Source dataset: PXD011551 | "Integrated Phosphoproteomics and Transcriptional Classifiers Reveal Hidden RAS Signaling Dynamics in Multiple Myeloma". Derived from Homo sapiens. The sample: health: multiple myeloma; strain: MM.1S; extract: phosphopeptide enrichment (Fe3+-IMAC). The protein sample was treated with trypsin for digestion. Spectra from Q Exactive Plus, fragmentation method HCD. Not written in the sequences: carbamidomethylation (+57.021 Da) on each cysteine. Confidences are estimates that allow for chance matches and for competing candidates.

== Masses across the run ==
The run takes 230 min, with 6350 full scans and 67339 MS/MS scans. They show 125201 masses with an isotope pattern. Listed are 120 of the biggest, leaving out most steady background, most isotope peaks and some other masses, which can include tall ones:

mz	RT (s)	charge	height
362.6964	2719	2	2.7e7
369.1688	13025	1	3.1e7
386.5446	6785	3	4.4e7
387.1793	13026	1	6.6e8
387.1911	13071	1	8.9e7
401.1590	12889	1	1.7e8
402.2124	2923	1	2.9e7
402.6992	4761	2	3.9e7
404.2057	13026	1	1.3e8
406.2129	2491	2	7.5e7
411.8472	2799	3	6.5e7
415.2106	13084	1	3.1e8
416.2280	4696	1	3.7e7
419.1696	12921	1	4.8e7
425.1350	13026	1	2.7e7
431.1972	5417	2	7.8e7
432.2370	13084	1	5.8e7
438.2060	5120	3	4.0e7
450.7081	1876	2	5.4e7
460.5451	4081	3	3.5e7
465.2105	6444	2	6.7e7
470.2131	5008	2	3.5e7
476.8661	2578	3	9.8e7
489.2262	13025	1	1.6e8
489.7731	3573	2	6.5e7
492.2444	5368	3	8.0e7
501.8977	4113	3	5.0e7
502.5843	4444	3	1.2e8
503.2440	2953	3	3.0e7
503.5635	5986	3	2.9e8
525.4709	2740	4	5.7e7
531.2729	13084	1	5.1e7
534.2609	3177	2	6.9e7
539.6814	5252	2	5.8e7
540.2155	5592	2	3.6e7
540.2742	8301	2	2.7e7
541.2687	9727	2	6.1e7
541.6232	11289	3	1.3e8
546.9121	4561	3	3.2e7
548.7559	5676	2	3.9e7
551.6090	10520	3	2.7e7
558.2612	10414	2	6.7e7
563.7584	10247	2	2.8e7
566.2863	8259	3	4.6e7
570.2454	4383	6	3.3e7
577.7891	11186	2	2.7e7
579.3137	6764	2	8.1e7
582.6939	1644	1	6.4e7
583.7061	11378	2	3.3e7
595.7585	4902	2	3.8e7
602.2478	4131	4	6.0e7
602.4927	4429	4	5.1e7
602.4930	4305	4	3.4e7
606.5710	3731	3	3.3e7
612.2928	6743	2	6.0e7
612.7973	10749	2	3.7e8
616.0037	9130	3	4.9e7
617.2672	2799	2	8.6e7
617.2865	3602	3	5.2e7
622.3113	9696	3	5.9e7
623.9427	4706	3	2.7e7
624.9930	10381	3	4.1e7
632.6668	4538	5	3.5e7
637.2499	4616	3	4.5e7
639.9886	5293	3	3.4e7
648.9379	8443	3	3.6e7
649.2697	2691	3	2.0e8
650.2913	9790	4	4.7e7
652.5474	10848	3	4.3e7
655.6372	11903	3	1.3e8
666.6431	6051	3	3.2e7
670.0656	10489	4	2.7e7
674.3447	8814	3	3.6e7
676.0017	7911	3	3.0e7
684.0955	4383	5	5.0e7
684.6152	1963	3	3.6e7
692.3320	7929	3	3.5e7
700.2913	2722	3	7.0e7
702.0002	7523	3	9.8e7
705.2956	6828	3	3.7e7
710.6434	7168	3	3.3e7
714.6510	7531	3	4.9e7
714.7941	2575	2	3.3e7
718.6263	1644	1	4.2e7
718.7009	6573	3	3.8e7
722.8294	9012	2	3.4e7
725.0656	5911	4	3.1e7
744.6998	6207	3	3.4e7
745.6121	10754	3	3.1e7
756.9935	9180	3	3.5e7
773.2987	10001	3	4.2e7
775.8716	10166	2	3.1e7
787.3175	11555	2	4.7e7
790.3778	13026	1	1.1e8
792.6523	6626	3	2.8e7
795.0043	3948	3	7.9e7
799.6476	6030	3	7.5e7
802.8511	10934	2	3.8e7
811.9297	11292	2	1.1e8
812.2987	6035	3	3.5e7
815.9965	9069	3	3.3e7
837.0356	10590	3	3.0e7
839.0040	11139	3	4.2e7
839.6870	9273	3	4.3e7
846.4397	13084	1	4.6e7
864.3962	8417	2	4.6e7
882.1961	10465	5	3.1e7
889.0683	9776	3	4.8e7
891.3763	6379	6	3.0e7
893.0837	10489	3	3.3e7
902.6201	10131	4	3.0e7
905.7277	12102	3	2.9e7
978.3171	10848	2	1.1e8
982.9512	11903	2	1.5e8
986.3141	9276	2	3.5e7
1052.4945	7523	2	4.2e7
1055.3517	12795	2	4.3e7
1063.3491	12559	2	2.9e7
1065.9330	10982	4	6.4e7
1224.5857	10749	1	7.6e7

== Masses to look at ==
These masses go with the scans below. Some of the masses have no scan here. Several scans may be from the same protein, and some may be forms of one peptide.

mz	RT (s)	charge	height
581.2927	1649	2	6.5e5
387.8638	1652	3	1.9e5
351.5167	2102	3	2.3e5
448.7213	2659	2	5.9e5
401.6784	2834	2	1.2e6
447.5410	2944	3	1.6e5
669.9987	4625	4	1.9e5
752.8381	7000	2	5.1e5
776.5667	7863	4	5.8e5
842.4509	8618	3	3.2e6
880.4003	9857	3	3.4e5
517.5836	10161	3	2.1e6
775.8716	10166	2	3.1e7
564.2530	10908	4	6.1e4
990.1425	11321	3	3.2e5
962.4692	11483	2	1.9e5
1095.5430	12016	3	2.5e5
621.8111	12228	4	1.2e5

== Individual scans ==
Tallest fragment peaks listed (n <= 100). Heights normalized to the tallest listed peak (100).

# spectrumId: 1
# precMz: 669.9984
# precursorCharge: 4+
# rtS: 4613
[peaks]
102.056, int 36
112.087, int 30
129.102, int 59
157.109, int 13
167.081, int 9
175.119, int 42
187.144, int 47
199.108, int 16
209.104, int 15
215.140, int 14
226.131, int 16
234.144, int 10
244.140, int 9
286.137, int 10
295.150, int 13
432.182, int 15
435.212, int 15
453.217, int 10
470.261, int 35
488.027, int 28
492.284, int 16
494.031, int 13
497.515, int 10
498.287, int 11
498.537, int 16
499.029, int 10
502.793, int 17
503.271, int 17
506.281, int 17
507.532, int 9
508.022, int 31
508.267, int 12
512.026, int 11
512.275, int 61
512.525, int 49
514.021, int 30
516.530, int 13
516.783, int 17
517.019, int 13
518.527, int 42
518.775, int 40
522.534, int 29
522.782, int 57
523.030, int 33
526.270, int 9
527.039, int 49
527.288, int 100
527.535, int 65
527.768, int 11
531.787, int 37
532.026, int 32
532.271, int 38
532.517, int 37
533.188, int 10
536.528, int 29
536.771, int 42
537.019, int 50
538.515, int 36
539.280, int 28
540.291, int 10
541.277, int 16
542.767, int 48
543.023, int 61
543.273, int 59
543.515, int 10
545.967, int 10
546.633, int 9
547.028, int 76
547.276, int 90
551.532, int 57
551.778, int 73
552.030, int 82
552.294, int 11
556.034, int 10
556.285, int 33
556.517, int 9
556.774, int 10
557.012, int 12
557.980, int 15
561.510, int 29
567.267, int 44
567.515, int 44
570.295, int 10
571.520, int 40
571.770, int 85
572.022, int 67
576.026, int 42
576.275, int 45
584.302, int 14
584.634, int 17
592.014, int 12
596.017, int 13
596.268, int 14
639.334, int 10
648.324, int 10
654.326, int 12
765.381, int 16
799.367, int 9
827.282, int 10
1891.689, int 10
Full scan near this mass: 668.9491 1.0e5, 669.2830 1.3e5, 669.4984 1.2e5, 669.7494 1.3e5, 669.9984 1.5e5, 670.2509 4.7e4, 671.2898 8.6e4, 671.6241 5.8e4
Explained peaks: no ion series assigned
Sequences that fit: unassigned

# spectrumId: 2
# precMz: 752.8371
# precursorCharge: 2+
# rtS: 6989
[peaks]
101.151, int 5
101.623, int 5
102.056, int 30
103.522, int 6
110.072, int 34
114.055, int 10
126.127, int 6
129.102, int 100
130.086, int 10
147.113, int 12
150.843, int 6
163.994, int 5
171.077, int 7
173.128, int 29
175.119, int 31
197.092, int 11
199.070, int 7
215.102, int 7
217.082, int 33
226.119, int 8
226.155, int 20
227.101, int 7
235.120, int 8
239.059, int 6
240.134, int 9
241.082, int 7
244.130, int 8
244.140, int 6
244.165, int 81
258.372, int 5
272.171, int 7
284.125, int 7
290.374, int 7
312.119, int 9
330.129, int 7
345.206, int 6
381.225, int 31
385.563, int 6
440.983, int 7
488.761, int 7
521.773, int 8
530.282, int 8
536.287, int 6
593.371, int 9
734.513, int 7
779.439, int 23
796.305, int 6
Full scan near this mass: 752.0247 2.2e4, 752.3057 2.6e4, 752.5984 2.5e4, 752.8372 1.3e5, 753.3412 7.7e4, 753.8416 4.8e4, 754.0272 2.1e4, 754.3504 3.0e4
Explained peaks: 147.11 y1 +K; 244.17 y2 +P; 381.23 y3 +H; 593.37 y5 +LV; 779.44 y7 +GE; 114.06 b1 +[+42.0106]-A; 215.10 b2 +T; 330.13 b3 +D; 129.10 y1-H2O; 130.09 y1-NH3; 226.16 y2-H2O; 488.76 y9-H3PO4++; 197.09 b2-H2O; 312.12 b3-H2O; 102.06 Imm-E; 110.07 Imm-H
Sequences that fit:
* [+42.0106]-ATDTS[+79.9663]QGELVHPK, probability 80%
* [+42.0106]-ATDT[+79.9663]SQGELVHPK, probability 15%
The doubt is over which residue is modified.

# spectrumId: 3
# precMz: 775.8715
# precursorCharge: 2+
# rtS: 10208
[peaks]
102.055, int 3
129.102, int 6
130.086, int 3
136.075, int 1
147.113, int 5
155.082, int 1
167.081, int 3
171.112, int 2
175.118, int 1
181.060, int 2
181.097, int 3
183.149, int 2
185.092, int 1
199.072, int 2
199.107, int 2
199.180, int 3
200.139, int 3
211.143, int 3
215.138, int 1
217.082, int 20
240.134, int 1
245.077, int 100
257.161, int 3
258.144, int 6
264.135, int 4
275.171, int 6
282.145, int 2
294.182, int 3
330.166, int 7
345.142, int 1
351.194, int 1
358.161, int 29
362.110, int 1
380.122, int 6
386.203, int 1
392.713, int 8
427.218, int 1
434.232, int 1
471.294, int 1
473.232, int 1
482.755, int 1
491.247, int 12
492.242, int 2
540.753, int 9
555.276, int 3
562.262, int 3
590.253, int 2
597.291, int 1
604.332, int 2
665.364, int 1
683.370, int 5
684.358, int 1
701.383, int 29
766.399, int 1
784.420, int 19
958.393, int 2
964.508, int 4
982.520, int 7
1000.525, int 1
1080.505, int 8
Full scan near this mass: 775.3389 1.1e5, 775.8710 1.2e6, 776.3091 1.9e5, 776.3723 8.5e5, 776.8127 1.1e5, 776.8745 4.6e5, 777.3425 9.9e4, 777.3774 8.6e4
Explained peaks: 147.11 y1 +K; 275.17 y2 +Q; 491.25 y4 +SE; 604.33 y5 +I; 701.38 y6 +P; 351.19 y6++; 1080.51 y9 +PTT[+79.9663]; 540.75 y9++; 597.29 y10++ +L; 245.08 b2 +DE; 358.16 b3 +I; 129.10 y1-H2O; 130.09 y1-NH3; 257.16 y2-H2O; 258.14 y2-NH3; 386.20 y3-H2O; 473.23 y4-H2O; 683.37 y6-H2O; 684.36 y6-NH3; 784.42 y7-H3PO4; 392.71 y7-H3PO4++; 982.52 y9-H3PO4; 217.08 a2; 330.17 a3; 171.11 internal-PT-CO; 181.10 internal-PT-H2O; 183.15 internal-LP-CO; 199.11 internal-PT; 211.14 internal-LP; 345.14 internal-SEQ; 362.11 internal-PTT[+79.9663]-H2O; 380.12 internal-PTT[+79.9663]; 427.22 internal-PISE; 555.28 internal-PISEQ; 102.06 Imm-E
Sequences that fit:
* DEILPTT[+79.9663]PISEQK, probability 98%

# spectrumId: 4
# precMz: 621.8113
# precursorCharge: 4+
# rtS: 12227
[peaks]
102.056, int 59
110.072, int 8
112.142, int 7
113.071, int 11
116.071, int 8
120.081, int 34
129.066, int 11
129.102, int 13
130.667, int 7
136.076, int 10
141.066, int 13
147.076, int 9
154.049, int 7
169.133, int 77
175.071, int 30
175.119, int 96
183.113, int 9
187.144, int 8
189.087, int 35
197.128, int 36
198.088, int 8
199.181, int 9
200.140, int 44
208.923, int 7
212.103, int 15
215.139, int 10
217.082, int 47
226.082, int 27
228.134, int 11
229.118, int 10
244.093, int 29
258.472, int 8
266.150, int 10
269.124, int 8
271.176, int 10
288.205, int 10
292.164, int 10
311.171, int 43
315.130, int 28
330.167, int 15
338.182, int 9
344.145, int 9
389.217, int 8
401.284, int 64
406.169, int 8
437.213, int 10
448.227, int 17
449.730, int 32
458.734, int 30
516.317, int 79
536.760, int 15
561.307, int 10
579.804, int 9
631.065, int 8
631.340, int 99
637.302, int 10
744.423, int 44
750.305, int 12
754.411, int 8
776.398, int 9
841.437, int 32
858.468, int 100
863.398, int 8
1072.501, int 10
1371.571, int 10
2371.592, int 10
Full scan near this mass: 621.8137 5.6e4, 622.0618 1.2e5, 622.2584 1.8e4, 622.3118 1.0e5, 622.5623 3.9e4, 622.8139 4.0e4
Explained peaks: 175.12 y1 +R; 288.21 y2 +I; 401.28 y3 +L; 516.32 y4 +D; 631.34 y5 +D; 744.42 y6 +I; 858.47 y7 +N; 175.07 b2 +SS; 271.18 y2-NH3; 841.44 y7-NH3; 244.09 b3-H3PO4; 315.13 b4-H3PO4; 147.08 a2; 169.13 internal-PV-CO; 187.14 internal-TI-CO; 197.13 internal-PV; 200.14 internal-IN-CO; 212.10 internal-PN; 215.14 internal-TI; 228.13 internal-IN; 229.12 internal-ID; 311.17 internal-PNV; 344.15 internal-IDD; 448.23 internal-PNVH; 102.06 Imm-E; 110.07 Imm-H
Sequences that fit:
* SSS[+79.9663]APNVHINTIEPVNIDDLIR, probability 55%
* SSSAPNVHINT[+79.9663]IEPVNIDDLIR, probability 30%
The doubt is over which residue is modified.

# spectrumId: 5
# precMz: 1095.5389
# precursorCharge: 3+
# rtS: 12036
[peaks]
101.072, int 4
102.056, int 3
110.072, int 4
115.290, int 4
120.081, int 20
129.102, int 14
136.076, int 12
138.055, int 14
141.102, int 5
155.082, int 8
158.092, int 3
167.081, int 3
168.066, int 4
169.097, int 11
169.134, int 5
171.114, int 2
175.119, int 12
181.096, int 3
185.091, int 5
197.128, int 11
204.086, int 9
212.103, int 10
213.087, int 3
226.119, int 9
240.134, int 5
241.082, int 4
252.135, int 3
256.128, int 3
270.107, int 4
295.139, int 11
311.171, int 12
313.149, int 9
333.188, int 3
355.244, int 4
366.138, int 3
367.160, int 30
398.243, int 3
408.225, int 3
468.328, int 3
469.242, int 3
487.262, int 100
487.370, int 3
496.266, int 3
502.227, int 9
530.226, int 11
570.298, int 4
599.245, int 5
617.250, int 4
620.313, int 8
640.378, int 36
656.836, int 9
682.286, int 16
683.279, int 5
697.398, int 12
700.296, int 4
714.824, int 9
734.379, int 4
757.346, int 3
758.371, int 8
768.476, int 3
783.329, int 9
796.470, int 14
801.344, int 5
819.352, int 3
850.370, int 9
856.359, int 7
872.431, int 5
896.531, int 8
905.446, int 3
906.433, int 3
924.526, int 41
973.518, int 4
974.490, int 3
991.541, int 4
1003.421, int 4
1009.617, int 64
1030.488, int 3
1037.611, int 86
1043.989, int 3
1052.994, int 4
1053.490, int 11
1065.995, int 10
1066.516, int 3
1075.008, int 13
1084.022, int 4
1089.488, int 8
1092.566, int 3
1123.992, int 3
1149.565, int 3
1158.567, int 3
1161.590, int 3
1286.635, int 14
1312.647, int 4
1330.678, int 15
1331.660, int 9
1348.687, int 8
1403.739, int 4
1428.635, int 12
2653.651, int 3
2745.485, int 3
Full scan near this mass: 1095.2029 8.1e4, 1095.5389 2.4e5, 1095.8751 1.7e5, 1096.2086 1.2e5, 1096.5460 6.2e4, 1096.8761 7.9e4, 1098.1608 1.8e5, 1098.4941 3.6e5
Explained peaks: no ion series assigned
Sequences that fit: none found

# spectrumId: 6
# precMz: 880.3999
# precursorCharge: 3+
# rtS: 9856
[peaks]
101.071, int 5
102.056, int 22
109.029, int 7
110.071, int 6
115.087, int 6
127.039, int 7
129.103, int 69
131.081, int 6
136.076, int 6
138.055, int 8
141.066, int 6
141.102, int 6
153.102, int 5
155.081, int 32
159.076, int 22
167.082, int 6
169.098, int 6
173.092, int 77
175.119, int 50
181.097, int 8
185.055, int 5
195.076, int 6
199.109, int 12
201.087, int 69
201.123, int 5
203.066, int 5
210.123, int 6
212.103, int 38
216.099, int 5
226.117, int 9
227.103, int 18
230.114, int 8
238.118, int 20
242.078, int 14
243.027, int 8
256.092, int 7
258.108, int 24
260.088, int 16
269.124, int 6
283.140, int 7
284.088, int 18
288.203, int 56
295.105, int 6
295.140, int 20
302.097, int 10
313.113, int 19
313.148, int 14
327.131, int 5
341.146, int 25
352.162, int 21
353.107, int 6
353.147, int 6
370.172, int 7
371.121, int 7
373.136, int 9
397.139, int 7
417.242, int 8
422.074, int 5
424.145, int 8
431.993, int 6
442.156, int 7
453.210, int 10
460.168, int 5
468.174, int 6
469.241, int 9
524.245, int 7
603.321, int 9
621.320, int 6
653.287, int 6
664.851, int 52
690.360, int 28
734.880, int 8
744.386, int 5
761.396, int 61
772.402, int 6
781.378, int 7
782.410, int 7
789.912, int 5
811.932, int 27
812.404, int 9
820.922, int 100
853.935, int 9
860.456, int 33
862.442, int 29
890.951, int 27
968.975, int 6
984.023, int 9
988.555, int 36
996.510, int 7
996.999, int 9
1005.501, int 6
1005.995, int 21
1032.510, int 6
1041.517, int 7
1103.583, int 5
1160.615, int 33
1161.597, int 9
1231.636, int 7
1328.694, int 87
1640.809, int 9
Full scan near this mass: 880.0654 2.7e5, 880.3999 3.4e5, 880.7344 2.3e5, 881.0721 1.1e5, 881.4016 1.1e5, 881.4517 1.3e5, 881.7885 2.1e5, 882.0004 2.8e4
Explained peaks: 175.12 y1 +R; 288.20 y2 +L; 417.24 y3 +E; 603.32 y4 +W; 690.36 y5 +S; 761.40 y6 +A; 860.46 y7 +V; 988.56 y8 +K; 1103.58 y9 +D; 1160.62 y10 +G; 1231.64 y11 +A; 1328.69 y12 +P; 664.85 y12++; 772.40 y15++ +GGT; 1640.81 y16 +P; 820.92 y16++; 201.09 b2 +AE; 258.11 b3 +G; 373.14 b4 +D; 460.17 b5 +S; 734.88 y14-H2O++; 811.93 y16-H2O++; 812.40 y16-NH3++; 862.44 y17-H3PO4++; 890.95 y18-H3PO4++; 1005.50 y21-H3PO4++; 442.16 b5-H2O; 173.09 a2; 230.11 a3; 131.08 internal-SA-CO; 141.07 internal-SA-H2O; 141.10 internal-PA-CO; 155.08 internal-PG; 159.08 internal-SA; 169.10 internal-PA; 181.10 internal-TP-H2O; 185.06 internal-DS-H2O; 199.11 internal-TP; 203.07 internal-DS; 212.10 internal-PGG; 216.10 internal-SAG; 226.12 internal-PAG; 242.08 internal-GDS-H2O; 260.09 internal-GDS; 284.09 internal-EGD-H2O; 302.10 internal-EGD; 313.15 internal-PGGT; 341.15 internal-PAGD; 469.24 internal-PAGDK; 102.06 Imm-E; 1006.00 y21-H3PO4++ iso1
Sequences that fit:
* AEGDSAGTAGT[+79.9663]PGGTPAGDKVASWELR at M+1, probability 98%

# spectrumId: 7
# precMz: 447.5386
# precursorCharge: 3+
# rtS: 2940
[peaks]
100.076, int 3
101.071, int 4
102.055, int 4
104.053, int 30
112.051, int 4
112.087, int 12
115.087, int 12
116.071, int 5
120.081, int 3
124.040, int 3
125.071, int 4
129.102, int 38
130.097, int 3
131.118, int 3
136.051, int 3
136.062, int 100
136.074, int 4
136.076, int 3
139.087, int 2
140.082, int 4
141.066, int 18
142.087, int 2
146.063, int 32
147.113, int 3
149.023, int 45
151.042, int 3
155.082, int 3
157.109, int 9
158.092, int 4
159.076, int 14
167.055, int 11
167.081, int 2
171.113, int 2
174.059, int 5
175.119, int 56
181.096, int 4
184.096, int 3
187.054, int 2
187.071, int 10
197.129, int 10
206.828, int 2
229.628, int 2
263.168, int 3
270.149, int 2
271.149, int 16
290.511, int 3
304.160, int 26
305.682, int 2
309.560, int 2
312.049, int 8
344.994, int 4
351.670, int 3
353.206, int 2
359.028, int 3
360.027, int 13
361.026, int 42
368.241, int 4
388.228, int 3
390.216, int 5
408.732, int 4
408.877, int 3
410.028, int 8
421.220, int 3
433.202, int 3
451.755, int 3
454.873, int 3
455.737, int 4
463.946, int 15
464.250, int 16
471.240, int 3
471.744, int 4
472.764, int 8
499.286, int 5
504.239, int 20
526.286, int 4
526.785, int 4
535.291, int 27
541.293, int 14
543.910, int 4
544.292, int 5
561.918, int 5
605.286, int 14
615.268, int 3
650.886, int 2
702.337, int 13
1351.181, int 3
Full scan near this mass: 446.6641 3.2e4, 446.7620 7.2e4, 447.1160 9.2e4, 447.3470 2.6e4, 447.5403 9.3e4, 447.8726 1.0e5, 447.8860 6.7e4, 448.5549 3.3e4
Explained peaks: 175.12 y1 +R; 304.16 y2 +E; 433.20 y3 +E; 504.24 y4 +A; 605.29 y5 +T; 702.34 y6 +P; 351.67 y6++; 174.06 b1 +[+42.0106]-M; 229.63 b3++ +KR; 157.11 y1-H2O; 158.09 y1-NH3; 471.24 y8-H3PO4++; 535.29 y9-H3PO4++; 541.29 b4-H3PO4; 271.15 b4-H3PO4++; 146.06 a1; 102.06 Imm-E; 104.05 Imm-M; 112.09 Imm-R-NH3
Sequences that fit:
* [+42.0106]-MKRT[+79.9663]PTAEER, probability 99%

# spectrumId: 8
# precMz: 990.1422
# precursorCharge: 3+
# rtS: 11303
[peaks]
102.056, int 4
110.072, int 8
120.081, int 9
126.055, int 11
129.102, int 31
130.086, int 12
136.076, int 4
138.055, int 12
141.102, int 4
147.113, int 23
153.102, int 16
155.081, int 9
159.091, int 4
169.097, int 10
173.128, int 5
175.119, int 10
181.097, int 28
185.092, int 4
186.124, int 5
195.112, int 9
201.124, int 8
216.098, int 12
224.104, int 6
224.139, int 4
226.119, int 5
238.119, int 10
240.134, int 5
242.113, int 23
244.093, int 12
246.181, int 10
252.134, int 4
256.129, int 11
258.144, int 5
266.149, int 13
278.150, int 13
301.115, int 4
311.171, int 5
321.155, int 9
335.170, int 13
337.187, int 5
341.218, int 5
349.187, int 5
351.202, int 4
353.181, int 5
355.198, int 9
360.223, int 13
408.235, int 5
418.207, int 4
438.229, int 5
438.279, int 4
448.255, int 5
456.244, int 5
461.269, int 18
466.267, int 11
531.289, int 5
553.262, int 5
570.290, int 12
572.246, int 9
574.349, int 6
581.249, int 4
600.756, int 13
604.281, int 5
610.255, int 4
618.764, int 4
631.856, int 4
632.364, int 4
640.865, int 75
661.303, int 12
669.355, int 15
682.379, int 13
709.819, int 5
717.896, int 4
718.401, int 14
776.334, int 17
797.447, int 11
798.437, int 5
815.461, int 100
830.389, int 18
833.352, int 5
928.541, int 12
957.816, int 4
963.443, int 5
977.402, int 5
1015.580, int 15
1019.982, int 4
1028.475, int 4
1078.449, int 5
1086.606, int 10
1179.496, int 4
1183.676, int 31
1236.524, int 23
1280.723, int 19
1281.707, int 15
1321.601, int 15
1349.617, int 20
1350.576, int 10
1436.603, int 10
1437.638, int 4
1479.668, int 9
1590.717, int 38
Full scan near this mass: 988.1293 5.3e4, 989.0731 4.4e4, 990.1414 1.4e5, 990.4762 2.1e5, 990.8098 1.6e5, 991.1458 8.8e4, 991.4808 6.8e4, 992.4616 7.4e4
Explained peaks: 147.11 y1 +K; 246.18 y2 +V; 360.22 y3 +N; 461.27 y4 +T; 574.35 y5 +L; 718.40 y7 +GS; 815.46 y8 +P; 408.24 y8++; 928.54 y9 +L; 1015.58 y10 +S; 1086.61 y11 +A; 1183.68 y12 +P; 1280.72 y13 +P; 640.87 y13++; 244.09 b2 +DQ; 301.12 b3 +G; 604.28 b5 +FR; 661.30 b6 +G; 776.33 b7 +D; 833.35 b8 +G; 977.40 b10 +GS; 1078.45 b11 +T; 1179.50 b12 +T; 1236.52 b13 +G; 618.76 b13++; 1349.62 b14 +L; 129.10 y1-H2O; 130.09 y1-NH3; 797.45 y8-H2O; 798.44 y8-NH3; 631.86 y13-H2O++; 682.38 y14-H2O++; 717.90 y15-H2O++; 581.25 b12-H2O++; 610.26 b13-NH3++; 709.82 b15-H3PO4++; 1590.72 b17-H3PO4; 1028.48 b22-H3PO4++; 216.10 a2; 141.10 internal-PA-CO; 155.08 internal-PG; 169.10 internal-PA; 173.13 internal-SL-CO; 195.11 internal-PP; 201.12 internal-SL; 224.10 internal-PGS-H2O; 238.12 internal-PAS-H2O; 240.13 internal-GSL-H2O; 242.11 internal-PGS; 256.13 internal-PAS; 258.14 internal-GSL; 266.15 internal-PPA; 353.18 internal-PPAS; 355.20 internal-SLPG; 456.24 internal-PGSLT; 466.27 internal-PPASL; 570.29 internal-PGSLTN; 120.08 Imm-F
Sequences that fit:
* DQGFRGDGGSTTGLS[+79.9663]ATPPASLPGSLTNVK, probability 50%
* DQGFRGDGGSTTGLSAT[+79.9663]PPASLPGSLTNVK, probability 45%
The doubt is over which residue is modified.

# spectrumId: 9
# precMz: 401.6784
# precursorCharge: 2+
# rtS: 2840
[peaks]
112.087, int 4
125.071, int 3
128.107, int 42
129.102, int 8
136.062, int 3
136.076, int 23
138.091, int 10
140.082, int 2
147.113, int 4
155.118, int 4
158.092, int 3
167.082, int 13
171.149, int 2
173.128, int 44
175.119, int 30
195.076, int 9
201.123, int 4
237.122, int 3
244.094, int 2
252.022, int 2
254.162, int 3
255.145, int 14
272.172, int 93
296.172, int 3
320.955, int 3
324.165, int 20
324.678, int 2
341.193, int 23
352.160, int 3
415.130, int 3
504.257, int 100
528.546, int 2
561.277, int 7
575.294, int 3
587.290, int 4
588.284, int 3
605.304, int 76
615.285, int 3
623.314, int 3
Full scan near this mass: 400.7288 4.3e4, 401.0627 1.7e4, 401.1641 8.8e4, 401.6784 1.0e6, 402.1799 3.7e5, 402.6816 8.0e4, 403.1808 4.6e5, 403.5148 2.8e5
Explained peaks: no ion series assigned
Sequences that fit: no reliable match

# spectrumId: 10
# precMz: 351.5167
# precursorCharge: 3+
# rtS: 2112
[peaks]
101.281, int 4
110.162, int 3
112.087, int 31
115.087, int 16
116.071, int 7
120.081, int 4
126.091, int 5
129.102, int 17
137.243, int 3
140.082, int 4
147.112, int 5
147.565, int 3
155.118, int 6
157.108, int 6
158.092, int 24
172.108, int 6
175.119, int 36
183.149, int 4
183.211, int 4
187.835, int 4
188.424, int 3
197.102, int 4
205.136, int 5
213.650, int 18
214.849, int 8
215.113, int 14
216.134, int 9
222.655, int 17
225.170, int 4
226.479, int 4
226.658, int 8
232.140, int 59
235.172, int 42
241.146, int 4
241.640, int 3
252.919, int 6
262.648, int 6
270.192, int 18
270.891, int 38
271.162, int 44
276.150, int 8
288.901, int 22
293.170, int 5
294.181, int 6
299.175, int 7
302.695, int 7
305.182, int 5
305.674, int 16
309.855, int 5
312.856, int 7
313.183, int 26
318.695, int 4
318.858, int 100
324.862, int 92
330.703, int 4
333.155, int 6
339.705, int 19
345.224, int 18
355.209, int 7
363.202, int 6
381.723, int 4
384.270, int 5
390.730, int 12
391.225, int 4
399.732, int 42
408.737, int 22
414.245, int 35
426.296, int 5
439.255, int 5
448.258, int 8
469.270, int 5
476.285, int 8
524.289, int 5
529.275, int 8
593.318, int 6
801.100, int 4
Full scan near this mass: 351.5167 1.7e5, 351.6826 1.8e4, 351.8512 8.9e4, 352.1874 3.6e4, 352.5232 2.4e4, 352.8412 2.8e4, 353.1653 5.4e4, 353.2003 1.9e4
Explained peaks: 175.12 y1 +R; 232.14 y2 +G; 345.22 y3 +L; 270.19 b2 +RL; 426.30 b3 +R; 213.65 b3++; 271.16 b4++ +D; 157.11 y1-H2O; 158.09 y1-NH3; 215.11 y2-NH3; 414.25 y4-H3PO4; 529.28 y5-H3PO4; 399.73 y7-H3PO4++; 205.14 b3-NH3++; 524.29 b4-NH3; 262.65 b4-NH3++; 305.67 b5-H3PO4++; 390.73 b7-H3PO4++; 318.86 parent-H3PO4+++; 112.09 Imm-R-NH3
Sequences that fit:
* RLRDS[+79.9663]LGR, probability 99%

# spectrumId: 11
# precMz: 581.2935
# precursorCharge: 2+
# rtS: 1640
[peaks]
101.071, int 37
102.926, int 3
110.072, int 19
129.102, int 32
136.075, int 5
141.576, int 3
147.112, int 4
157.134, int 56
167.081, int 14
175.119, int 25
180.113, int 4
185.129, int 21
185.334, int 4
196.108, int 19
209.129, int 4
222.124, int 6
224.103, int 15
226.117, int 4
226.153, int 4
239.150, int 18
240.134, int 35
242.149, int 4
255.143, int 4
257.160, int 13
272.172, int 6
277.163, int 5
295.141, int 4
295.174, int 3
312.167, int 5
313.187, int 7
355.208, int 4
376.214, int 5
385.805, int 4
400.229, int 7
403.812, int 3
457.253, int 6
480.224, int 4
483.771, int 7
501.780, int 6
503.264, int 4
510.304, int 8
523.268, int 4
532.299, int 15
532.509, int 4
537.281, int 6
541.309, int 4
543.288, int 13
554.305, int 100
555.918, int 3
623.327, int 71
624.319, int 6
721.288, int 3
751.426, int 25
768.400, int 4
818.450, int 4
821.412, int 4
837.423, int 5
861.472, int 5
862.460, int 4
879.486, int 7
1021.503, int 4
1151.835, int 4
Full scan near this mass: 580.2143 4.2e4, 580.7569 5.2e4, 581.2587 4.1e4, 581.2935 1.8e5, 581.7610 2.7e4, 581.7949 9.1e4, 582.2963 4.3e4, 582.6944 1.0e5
Explained peaks: 175.12 y1 +R; 400.23 y3 +PQ; 457.25 y4 +G; 554.31 y5 +P; 185.13 b2 +AL; 313.19 b3 +Q; 537.28 y5-NH3; 623.33 y6-H3PO4; 312.17 y6-H3PO4++; 751.43 y7-H3PO4; 376.21 y7-H3PO4++; 879.49 y8-H3PO4; 480.22 y8-H2O++; 295.17 b3-H2O; 510.30 b5-H3PO4; 157.13 a2; 532.30 parent-H3PO4++; 226.12 internal-PQ; 242.15 internal-LQ; 257.16 internal-QK; 101.07 Imm-Q
Sequences that fit:
* ALQKS[+79.9663]PGPQR, probability 99%

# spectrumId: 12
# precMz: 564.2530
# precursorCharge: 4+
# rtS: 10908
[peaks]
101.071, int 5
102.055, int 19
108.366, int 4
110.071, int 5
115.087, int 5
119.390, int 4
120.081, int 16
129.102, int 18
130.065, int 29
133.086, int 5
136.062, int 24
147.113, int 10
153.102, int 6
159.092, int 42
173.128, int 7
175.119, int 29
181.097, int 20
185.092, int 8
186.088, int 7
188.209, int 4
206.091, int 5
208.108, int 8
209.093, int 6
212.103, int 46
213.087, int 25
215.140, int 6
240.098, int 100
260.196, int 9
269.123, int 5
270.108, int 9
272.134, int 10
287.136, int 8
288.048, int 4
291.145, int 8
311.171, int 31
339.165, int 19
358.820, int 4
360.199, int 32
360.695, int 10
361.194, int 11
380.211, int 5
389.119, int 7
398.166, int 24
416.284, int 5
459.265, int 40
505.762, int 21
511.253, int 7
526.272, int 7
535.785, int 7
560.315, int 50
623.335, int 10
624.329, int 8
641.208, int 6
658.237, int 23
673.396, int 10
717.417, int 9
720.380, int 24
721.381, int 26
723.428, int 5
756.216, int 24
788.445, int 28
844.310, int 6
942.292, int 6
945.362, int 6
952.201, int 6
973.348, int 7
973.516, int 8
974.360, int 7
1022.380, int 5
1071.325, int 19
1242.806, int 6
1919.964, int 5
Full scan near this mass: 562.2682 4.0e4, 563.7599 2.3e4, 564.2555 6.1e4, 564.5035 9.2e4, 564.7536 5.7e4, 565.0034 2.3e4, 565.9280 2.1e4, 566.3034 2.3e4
Explained peaks: 175.12 y1 +R; 360.20 y3 +GQ; 459.27 y4 +V; 560.32 y5 +T; 673.40 y6 +I; 973.52 y9 +DGQ; 535.79 y10++ +P; 272.13 b2 +RD; 756.22 b6; 942.29 b7 +W; 1071.33 b8 +E; 658.24 b6-H3PO4; 844.31 b7-H3PO4; 973.35 b8-H3PO4; 270.11 internal-PDG; 398.17 internal-PDGQ; 511.25 internal-PDGQI; 101.07 Imm-Q; 102.06 Imm-E; 159.09 Imm-W; 974.36 b8-H3PO4 iso1
Sequences that fit:
* RDS[+79.9663]SDDWEIPDGQITVGQR, probability 50%
* RDSS[+79.9663]DDWEIPDGQITVGQR, probability 45%
The doubt is over which residue is modified.

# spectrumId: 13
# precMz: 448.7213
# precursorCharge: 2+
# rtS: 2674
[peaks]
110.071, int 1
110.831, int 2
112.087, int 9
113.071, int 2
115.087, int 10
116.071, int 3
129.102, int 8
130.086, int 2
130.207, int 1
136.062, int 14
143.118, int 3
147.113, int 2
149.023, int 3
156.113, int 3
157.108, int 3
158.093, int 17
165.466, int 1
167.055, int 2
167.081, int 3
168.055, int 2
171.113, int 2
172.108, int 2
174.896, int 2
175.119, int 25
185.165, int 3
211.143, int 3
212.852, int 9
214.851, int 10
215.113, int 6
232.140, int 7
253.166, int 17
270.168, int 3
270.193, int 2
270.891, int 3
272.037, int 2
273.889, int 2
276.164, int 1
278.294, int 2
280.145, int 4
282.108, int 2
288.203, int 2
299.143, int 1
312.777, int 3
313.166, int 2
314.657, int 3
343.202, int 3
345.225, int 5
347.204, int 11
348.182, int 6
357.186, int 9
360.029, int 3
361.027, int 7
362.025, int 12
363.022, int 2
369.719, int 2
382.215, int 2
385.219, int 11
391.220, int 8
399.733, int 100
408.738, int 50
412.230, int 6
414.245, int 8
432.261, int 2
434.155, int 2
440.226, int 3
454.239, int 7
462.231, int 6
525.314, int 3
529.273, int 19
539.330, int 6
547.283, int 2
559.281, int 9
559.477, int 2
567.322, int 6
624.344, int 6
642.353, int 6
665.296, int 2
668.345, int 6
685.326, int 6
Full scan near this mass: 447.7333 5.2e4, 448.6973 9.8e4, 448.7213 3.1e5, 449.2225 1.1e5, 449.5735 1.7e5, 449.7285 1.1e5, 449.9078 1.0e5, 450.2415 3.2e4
Compared with scan 10, the neutral mass is about 156.10 Da lighter. Recurring here: that scan's y1, y2 and y3. Moved by the same mass: that scan's b3 to 270.19 (b2 here).
Explained peaks: 175.12 y1 +R; 232.14 y2 +G; 345.23 y3 +L; 270.19 b2 +LR; 385.22 b3 +D; 665.30 b5 +S[+79.9663]L; 157.11 y1-H2O; 158.09 y1-NH3; 215.11 y2-NH3; 414.25 y4-H3PO4; 529.27 y5-H3PO4; 253.17 b2-NH3; 454.24 b4-H3PO4; 567.32 b5-H3PO4; 624.34 b6-H3PO4; 399.73 parent-H3PO4++; 143.12 internal-LG-CO; 171.11 internal-LG; 112.09 Imm-R-NH3
Sequences that fit:
* LRDS[+79.9663]LGR, probability 99%

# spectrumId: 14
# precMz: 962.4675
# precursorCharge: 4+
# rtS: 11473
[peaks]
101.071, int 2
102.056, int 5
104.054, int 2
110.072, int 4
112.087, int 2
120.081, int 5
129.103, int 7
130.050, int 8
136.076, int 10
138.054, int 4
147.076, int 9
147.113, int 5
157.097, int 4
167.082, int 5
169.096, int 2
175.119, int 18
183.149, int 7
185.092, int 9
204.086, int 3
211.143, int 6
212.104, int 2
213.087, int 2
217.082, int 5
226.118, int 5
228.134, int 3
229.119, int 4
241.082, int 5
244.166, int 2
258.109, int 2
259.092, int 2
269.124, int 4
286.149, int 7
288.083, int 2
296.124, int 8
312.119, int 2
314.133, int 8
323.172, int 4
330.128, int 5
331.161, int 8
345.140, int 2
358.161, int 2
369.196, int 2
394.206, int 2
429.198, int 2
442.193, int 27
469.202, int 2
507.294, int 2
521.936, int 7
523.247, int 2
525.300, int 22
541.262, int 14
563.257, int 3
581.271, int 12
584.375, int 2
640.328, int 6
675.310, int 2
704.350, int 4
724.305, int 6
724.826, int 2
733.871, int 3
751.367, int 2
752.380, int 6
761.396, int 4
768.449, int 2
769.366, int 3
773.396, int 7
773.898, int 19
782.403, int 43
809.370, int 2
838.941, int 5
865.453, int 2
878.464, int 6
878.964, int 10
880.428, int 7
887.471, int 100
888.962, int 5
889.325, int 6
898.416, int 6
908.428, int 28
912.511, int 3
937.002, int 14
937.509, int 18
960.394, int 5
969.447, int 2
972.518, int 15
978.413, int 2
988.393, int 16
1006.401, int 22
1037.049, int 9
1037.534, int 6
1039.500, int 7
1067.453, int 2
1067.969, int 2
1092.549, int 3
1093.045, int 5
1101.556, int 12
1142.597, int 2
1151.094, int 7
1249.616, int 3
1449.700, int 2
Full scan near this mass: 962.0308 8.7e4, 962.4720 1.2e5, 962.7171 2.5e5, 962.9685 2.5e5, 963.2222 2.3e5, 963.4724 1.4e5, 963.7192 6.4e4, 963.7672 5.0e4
Explained peaks: 175.12 y1 +R; 525.30 y4 +GHR; 640.33 y5 +D; 733.87 y13++; 782.40 y14++ +P; 521.94 y14+++; 838.94 y15++ +L; 887.47 y16++ +P; 937.00 y17++ +V; 972.52 y18++ +A; 1037.05 y19++ +E; 1101.56 y20++ +E; 1151.09 y21++ +V; 286.15 b2 +ER; 1006.40 b8; 724.31 b12++; 751.37 y6-NH3; 1039.50 y9-H2O; 1449.70 y13-NH3; 773.40 y14-H2O++; 773.90 y14-NH3++; 878.46 y16-H2O++; 878.96 y16-NH3++; 1092.55 y20-H2O++; 1093.05 y20-NH3++; 1142.60 y21-NH3++; 269.12 b2-NH3; 581.27 b5-H3PO4; 809.37 b7-H3PO4; 889.33 b7-H2O; 908.43 b8-H3PO4; 988.39 b8-H2O; 675.31 b12-H3PO4++; 102.06 a1; 978.41 a8; 157.10 internal-PS-CO; 167.08 internal-PS-H2O; 183.15 internal-PL-CO; 185.09 internal-PS; 211.14 internal-PL; 217.08 internal-SE; 226.12 internal-PQ; 228.13 internal-QV; 229.12 internal-VE; 241.08 internal-EE-H2O; 258.11 internal-EQ; 259.09 internal-EE; 296.12 internal-PSE-H2O; 312.12 internal-EEA-H2O; 314.13 internal-PSE; 323.17 internal-PPQ; 330.13 internal-EEA; 345.14 internal-SEQ; 358.16 internal-VEE; 394.21 internal-PPQA; 429.20 internal-VEEA; 442.19 internal-PSEQ; 507.29 internal-PPQAL; 541.26 internal-PSEQV; 101.07 Imm-Q; 104.05 Imm-M; 110.07 Imm-H; 112.09 Imm-R-NH3; 937.51 y17++ iso1
Sequences that fit:
* ERPES[+79.9663]PMVPSEQVVEEAVPLPPQALTTSQDGHRR, probability 99%

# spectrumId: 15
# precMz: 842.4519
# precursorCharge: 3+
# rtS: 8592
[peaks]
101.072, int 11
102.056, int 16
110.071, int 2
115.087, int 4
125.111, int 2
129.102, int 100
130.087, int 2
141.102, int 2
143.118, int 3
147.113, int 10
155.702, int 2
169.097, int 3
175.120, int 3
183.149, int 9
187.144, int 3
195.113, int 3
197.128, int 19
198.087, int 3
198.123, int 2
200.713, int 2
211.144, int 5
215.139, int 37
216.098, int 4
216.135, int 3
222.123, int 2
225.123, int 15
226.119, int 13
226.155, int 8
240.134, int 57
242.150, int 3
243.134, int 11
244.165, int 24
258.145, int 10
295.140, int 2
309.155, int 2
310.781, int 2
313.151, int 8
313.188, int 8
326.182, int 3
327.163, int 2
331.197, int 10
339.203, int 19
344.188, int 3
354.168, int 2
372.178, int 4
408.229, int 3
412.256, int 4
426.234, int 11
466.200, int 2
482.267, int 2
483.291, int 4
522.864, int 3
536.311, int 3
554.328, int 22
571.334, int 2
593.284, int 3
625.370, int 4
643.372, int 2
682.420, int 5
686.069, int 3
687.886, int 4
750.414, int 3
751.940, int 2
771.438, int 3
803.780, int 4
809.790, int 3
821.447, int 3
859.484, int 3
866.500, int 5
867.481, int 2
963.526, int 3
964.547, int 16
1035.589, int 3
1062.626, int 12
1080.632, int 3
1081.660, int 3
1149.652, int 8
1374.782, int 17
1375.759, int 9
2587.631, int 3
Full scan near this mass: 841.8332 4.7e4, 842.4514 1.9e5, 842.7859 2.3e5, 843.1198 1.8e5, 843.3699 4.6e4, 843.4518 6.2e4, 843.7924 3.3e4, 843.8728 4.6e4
Explained peaks: 147.11 y1 +K; 244.17 y2 +P; 243.13 b2 +EL; 372.18 b3 +E; 129.10 y1-H2O; 130.09 y1-NH3; 226.16 y2-H2O; 313.19 y3-H3PO4; 412.26 y4-H3PO4; 483.29 y5-H3PO4; 242.15 y5-H3PO4++; 554.33 y6-H3PO4; 625.37 y7-H3PO4; 866.50 y9-H3PO4; 1062.63 y11-H3PO4; 1149.65 y12-H3PO4; 1374.78 y14-H3PO4; 687.89 y14-H3PO4++; 751.94 y15-H3PO4++; 859.48 y17-H3PO4++; 225.12 b2-H2O; 354.17 b3-H2O; 482.27 b4-H2O; 821.45 b7-NH3; 1035.59 b9-H2O; 964.55 b18-NH3++; 102.06 a1; 215.14 a2; 344.19 a3; 809.79 parent-H3PO4+++; 295.14 internal-PQS-H2O; 313.15 internal-PQS; 339.20 internal-PIQ; 426.23 internal-PIQS; 101.07 Imm-Q
Sequences that fit:
* ELEKPIQSKPQSPVIQAAAVS[+79.9663]PK, probability 75%
* ELEKPIQSKPQS[+79.9663]PVIQAAAVSPK, probability 25%
The doubt is over which residue is modified.

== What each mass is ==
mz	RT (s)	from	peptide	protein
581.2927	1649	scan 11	ALQKS[+79.9663]PGPQR	BRAF
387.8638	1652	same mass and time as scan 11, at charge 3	ALQKS[+79.9663]PGPQR	BRAF
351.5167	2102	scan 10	RLRDS[+79.9663]LGR	ACAD9
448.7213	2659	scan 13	LRDS[+79.9663]LGR	ACAD9
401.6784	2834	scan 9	unknown	-
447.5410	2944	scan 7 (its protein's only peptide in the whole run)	[+42.0106]-MKRT[+79.9663]PTAEER	FTO (rests on one peptide)
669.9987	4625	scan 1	unknown	-
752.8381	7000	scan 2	[+42.0106]-ATDTS[+79.9663]QGELVHPK (site uncertain)	HP1BP3
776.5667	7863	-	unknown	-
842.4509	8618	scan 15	ELEKPIQSKPQSPVIQAAAVS[+79.9663]PK (site uncertain)	ARFGEF2
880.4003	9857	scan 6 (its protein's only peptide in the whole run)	AEGDSAGTAGT[+79.9663]PGGTPAGDKVASWELR at M+1	SMARCD2 (rests on one peptide)
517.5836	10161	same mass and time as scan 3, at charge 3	DEILPTT[+79.9663]PISEQK	RPS3
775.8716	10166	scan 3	DEILPTT[+79.9663]PISEQK	RPS3
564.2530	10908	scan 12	RDS[+79.9663]SDDWEIPDGQITVGQR (site uncertain)	BRAF
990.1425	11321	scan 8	DQGFRGDGGSTTGLS[+79.9663]ATPPASLPGSLTNVK (site uncertain)	BRAF
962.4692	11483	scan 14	ERPES[+79.9663]PMVPSEQVVEEAVPLPPQALTTSQDGHRR	FKBP15
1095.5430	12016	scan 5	unknown	-
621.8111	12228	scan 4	SSS[+79.9663]APNVHINTIEPVNIDDLIR (site uncertain)	BRAF

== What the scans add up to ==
- Scans 4, 8, 11 and 12: 4 peptides of Serine/threonine-protein kinase B-raf (BRAF, P15056). These scans cover residues 363-424 and 444-462 of its 766 residues.
- Scans 10 and 13: 2 peptides of Complex I assembly factor ACAD9, mitochondrial (ACAD9, Q9H845). These scans cover residues 470-477 of its 621 residues.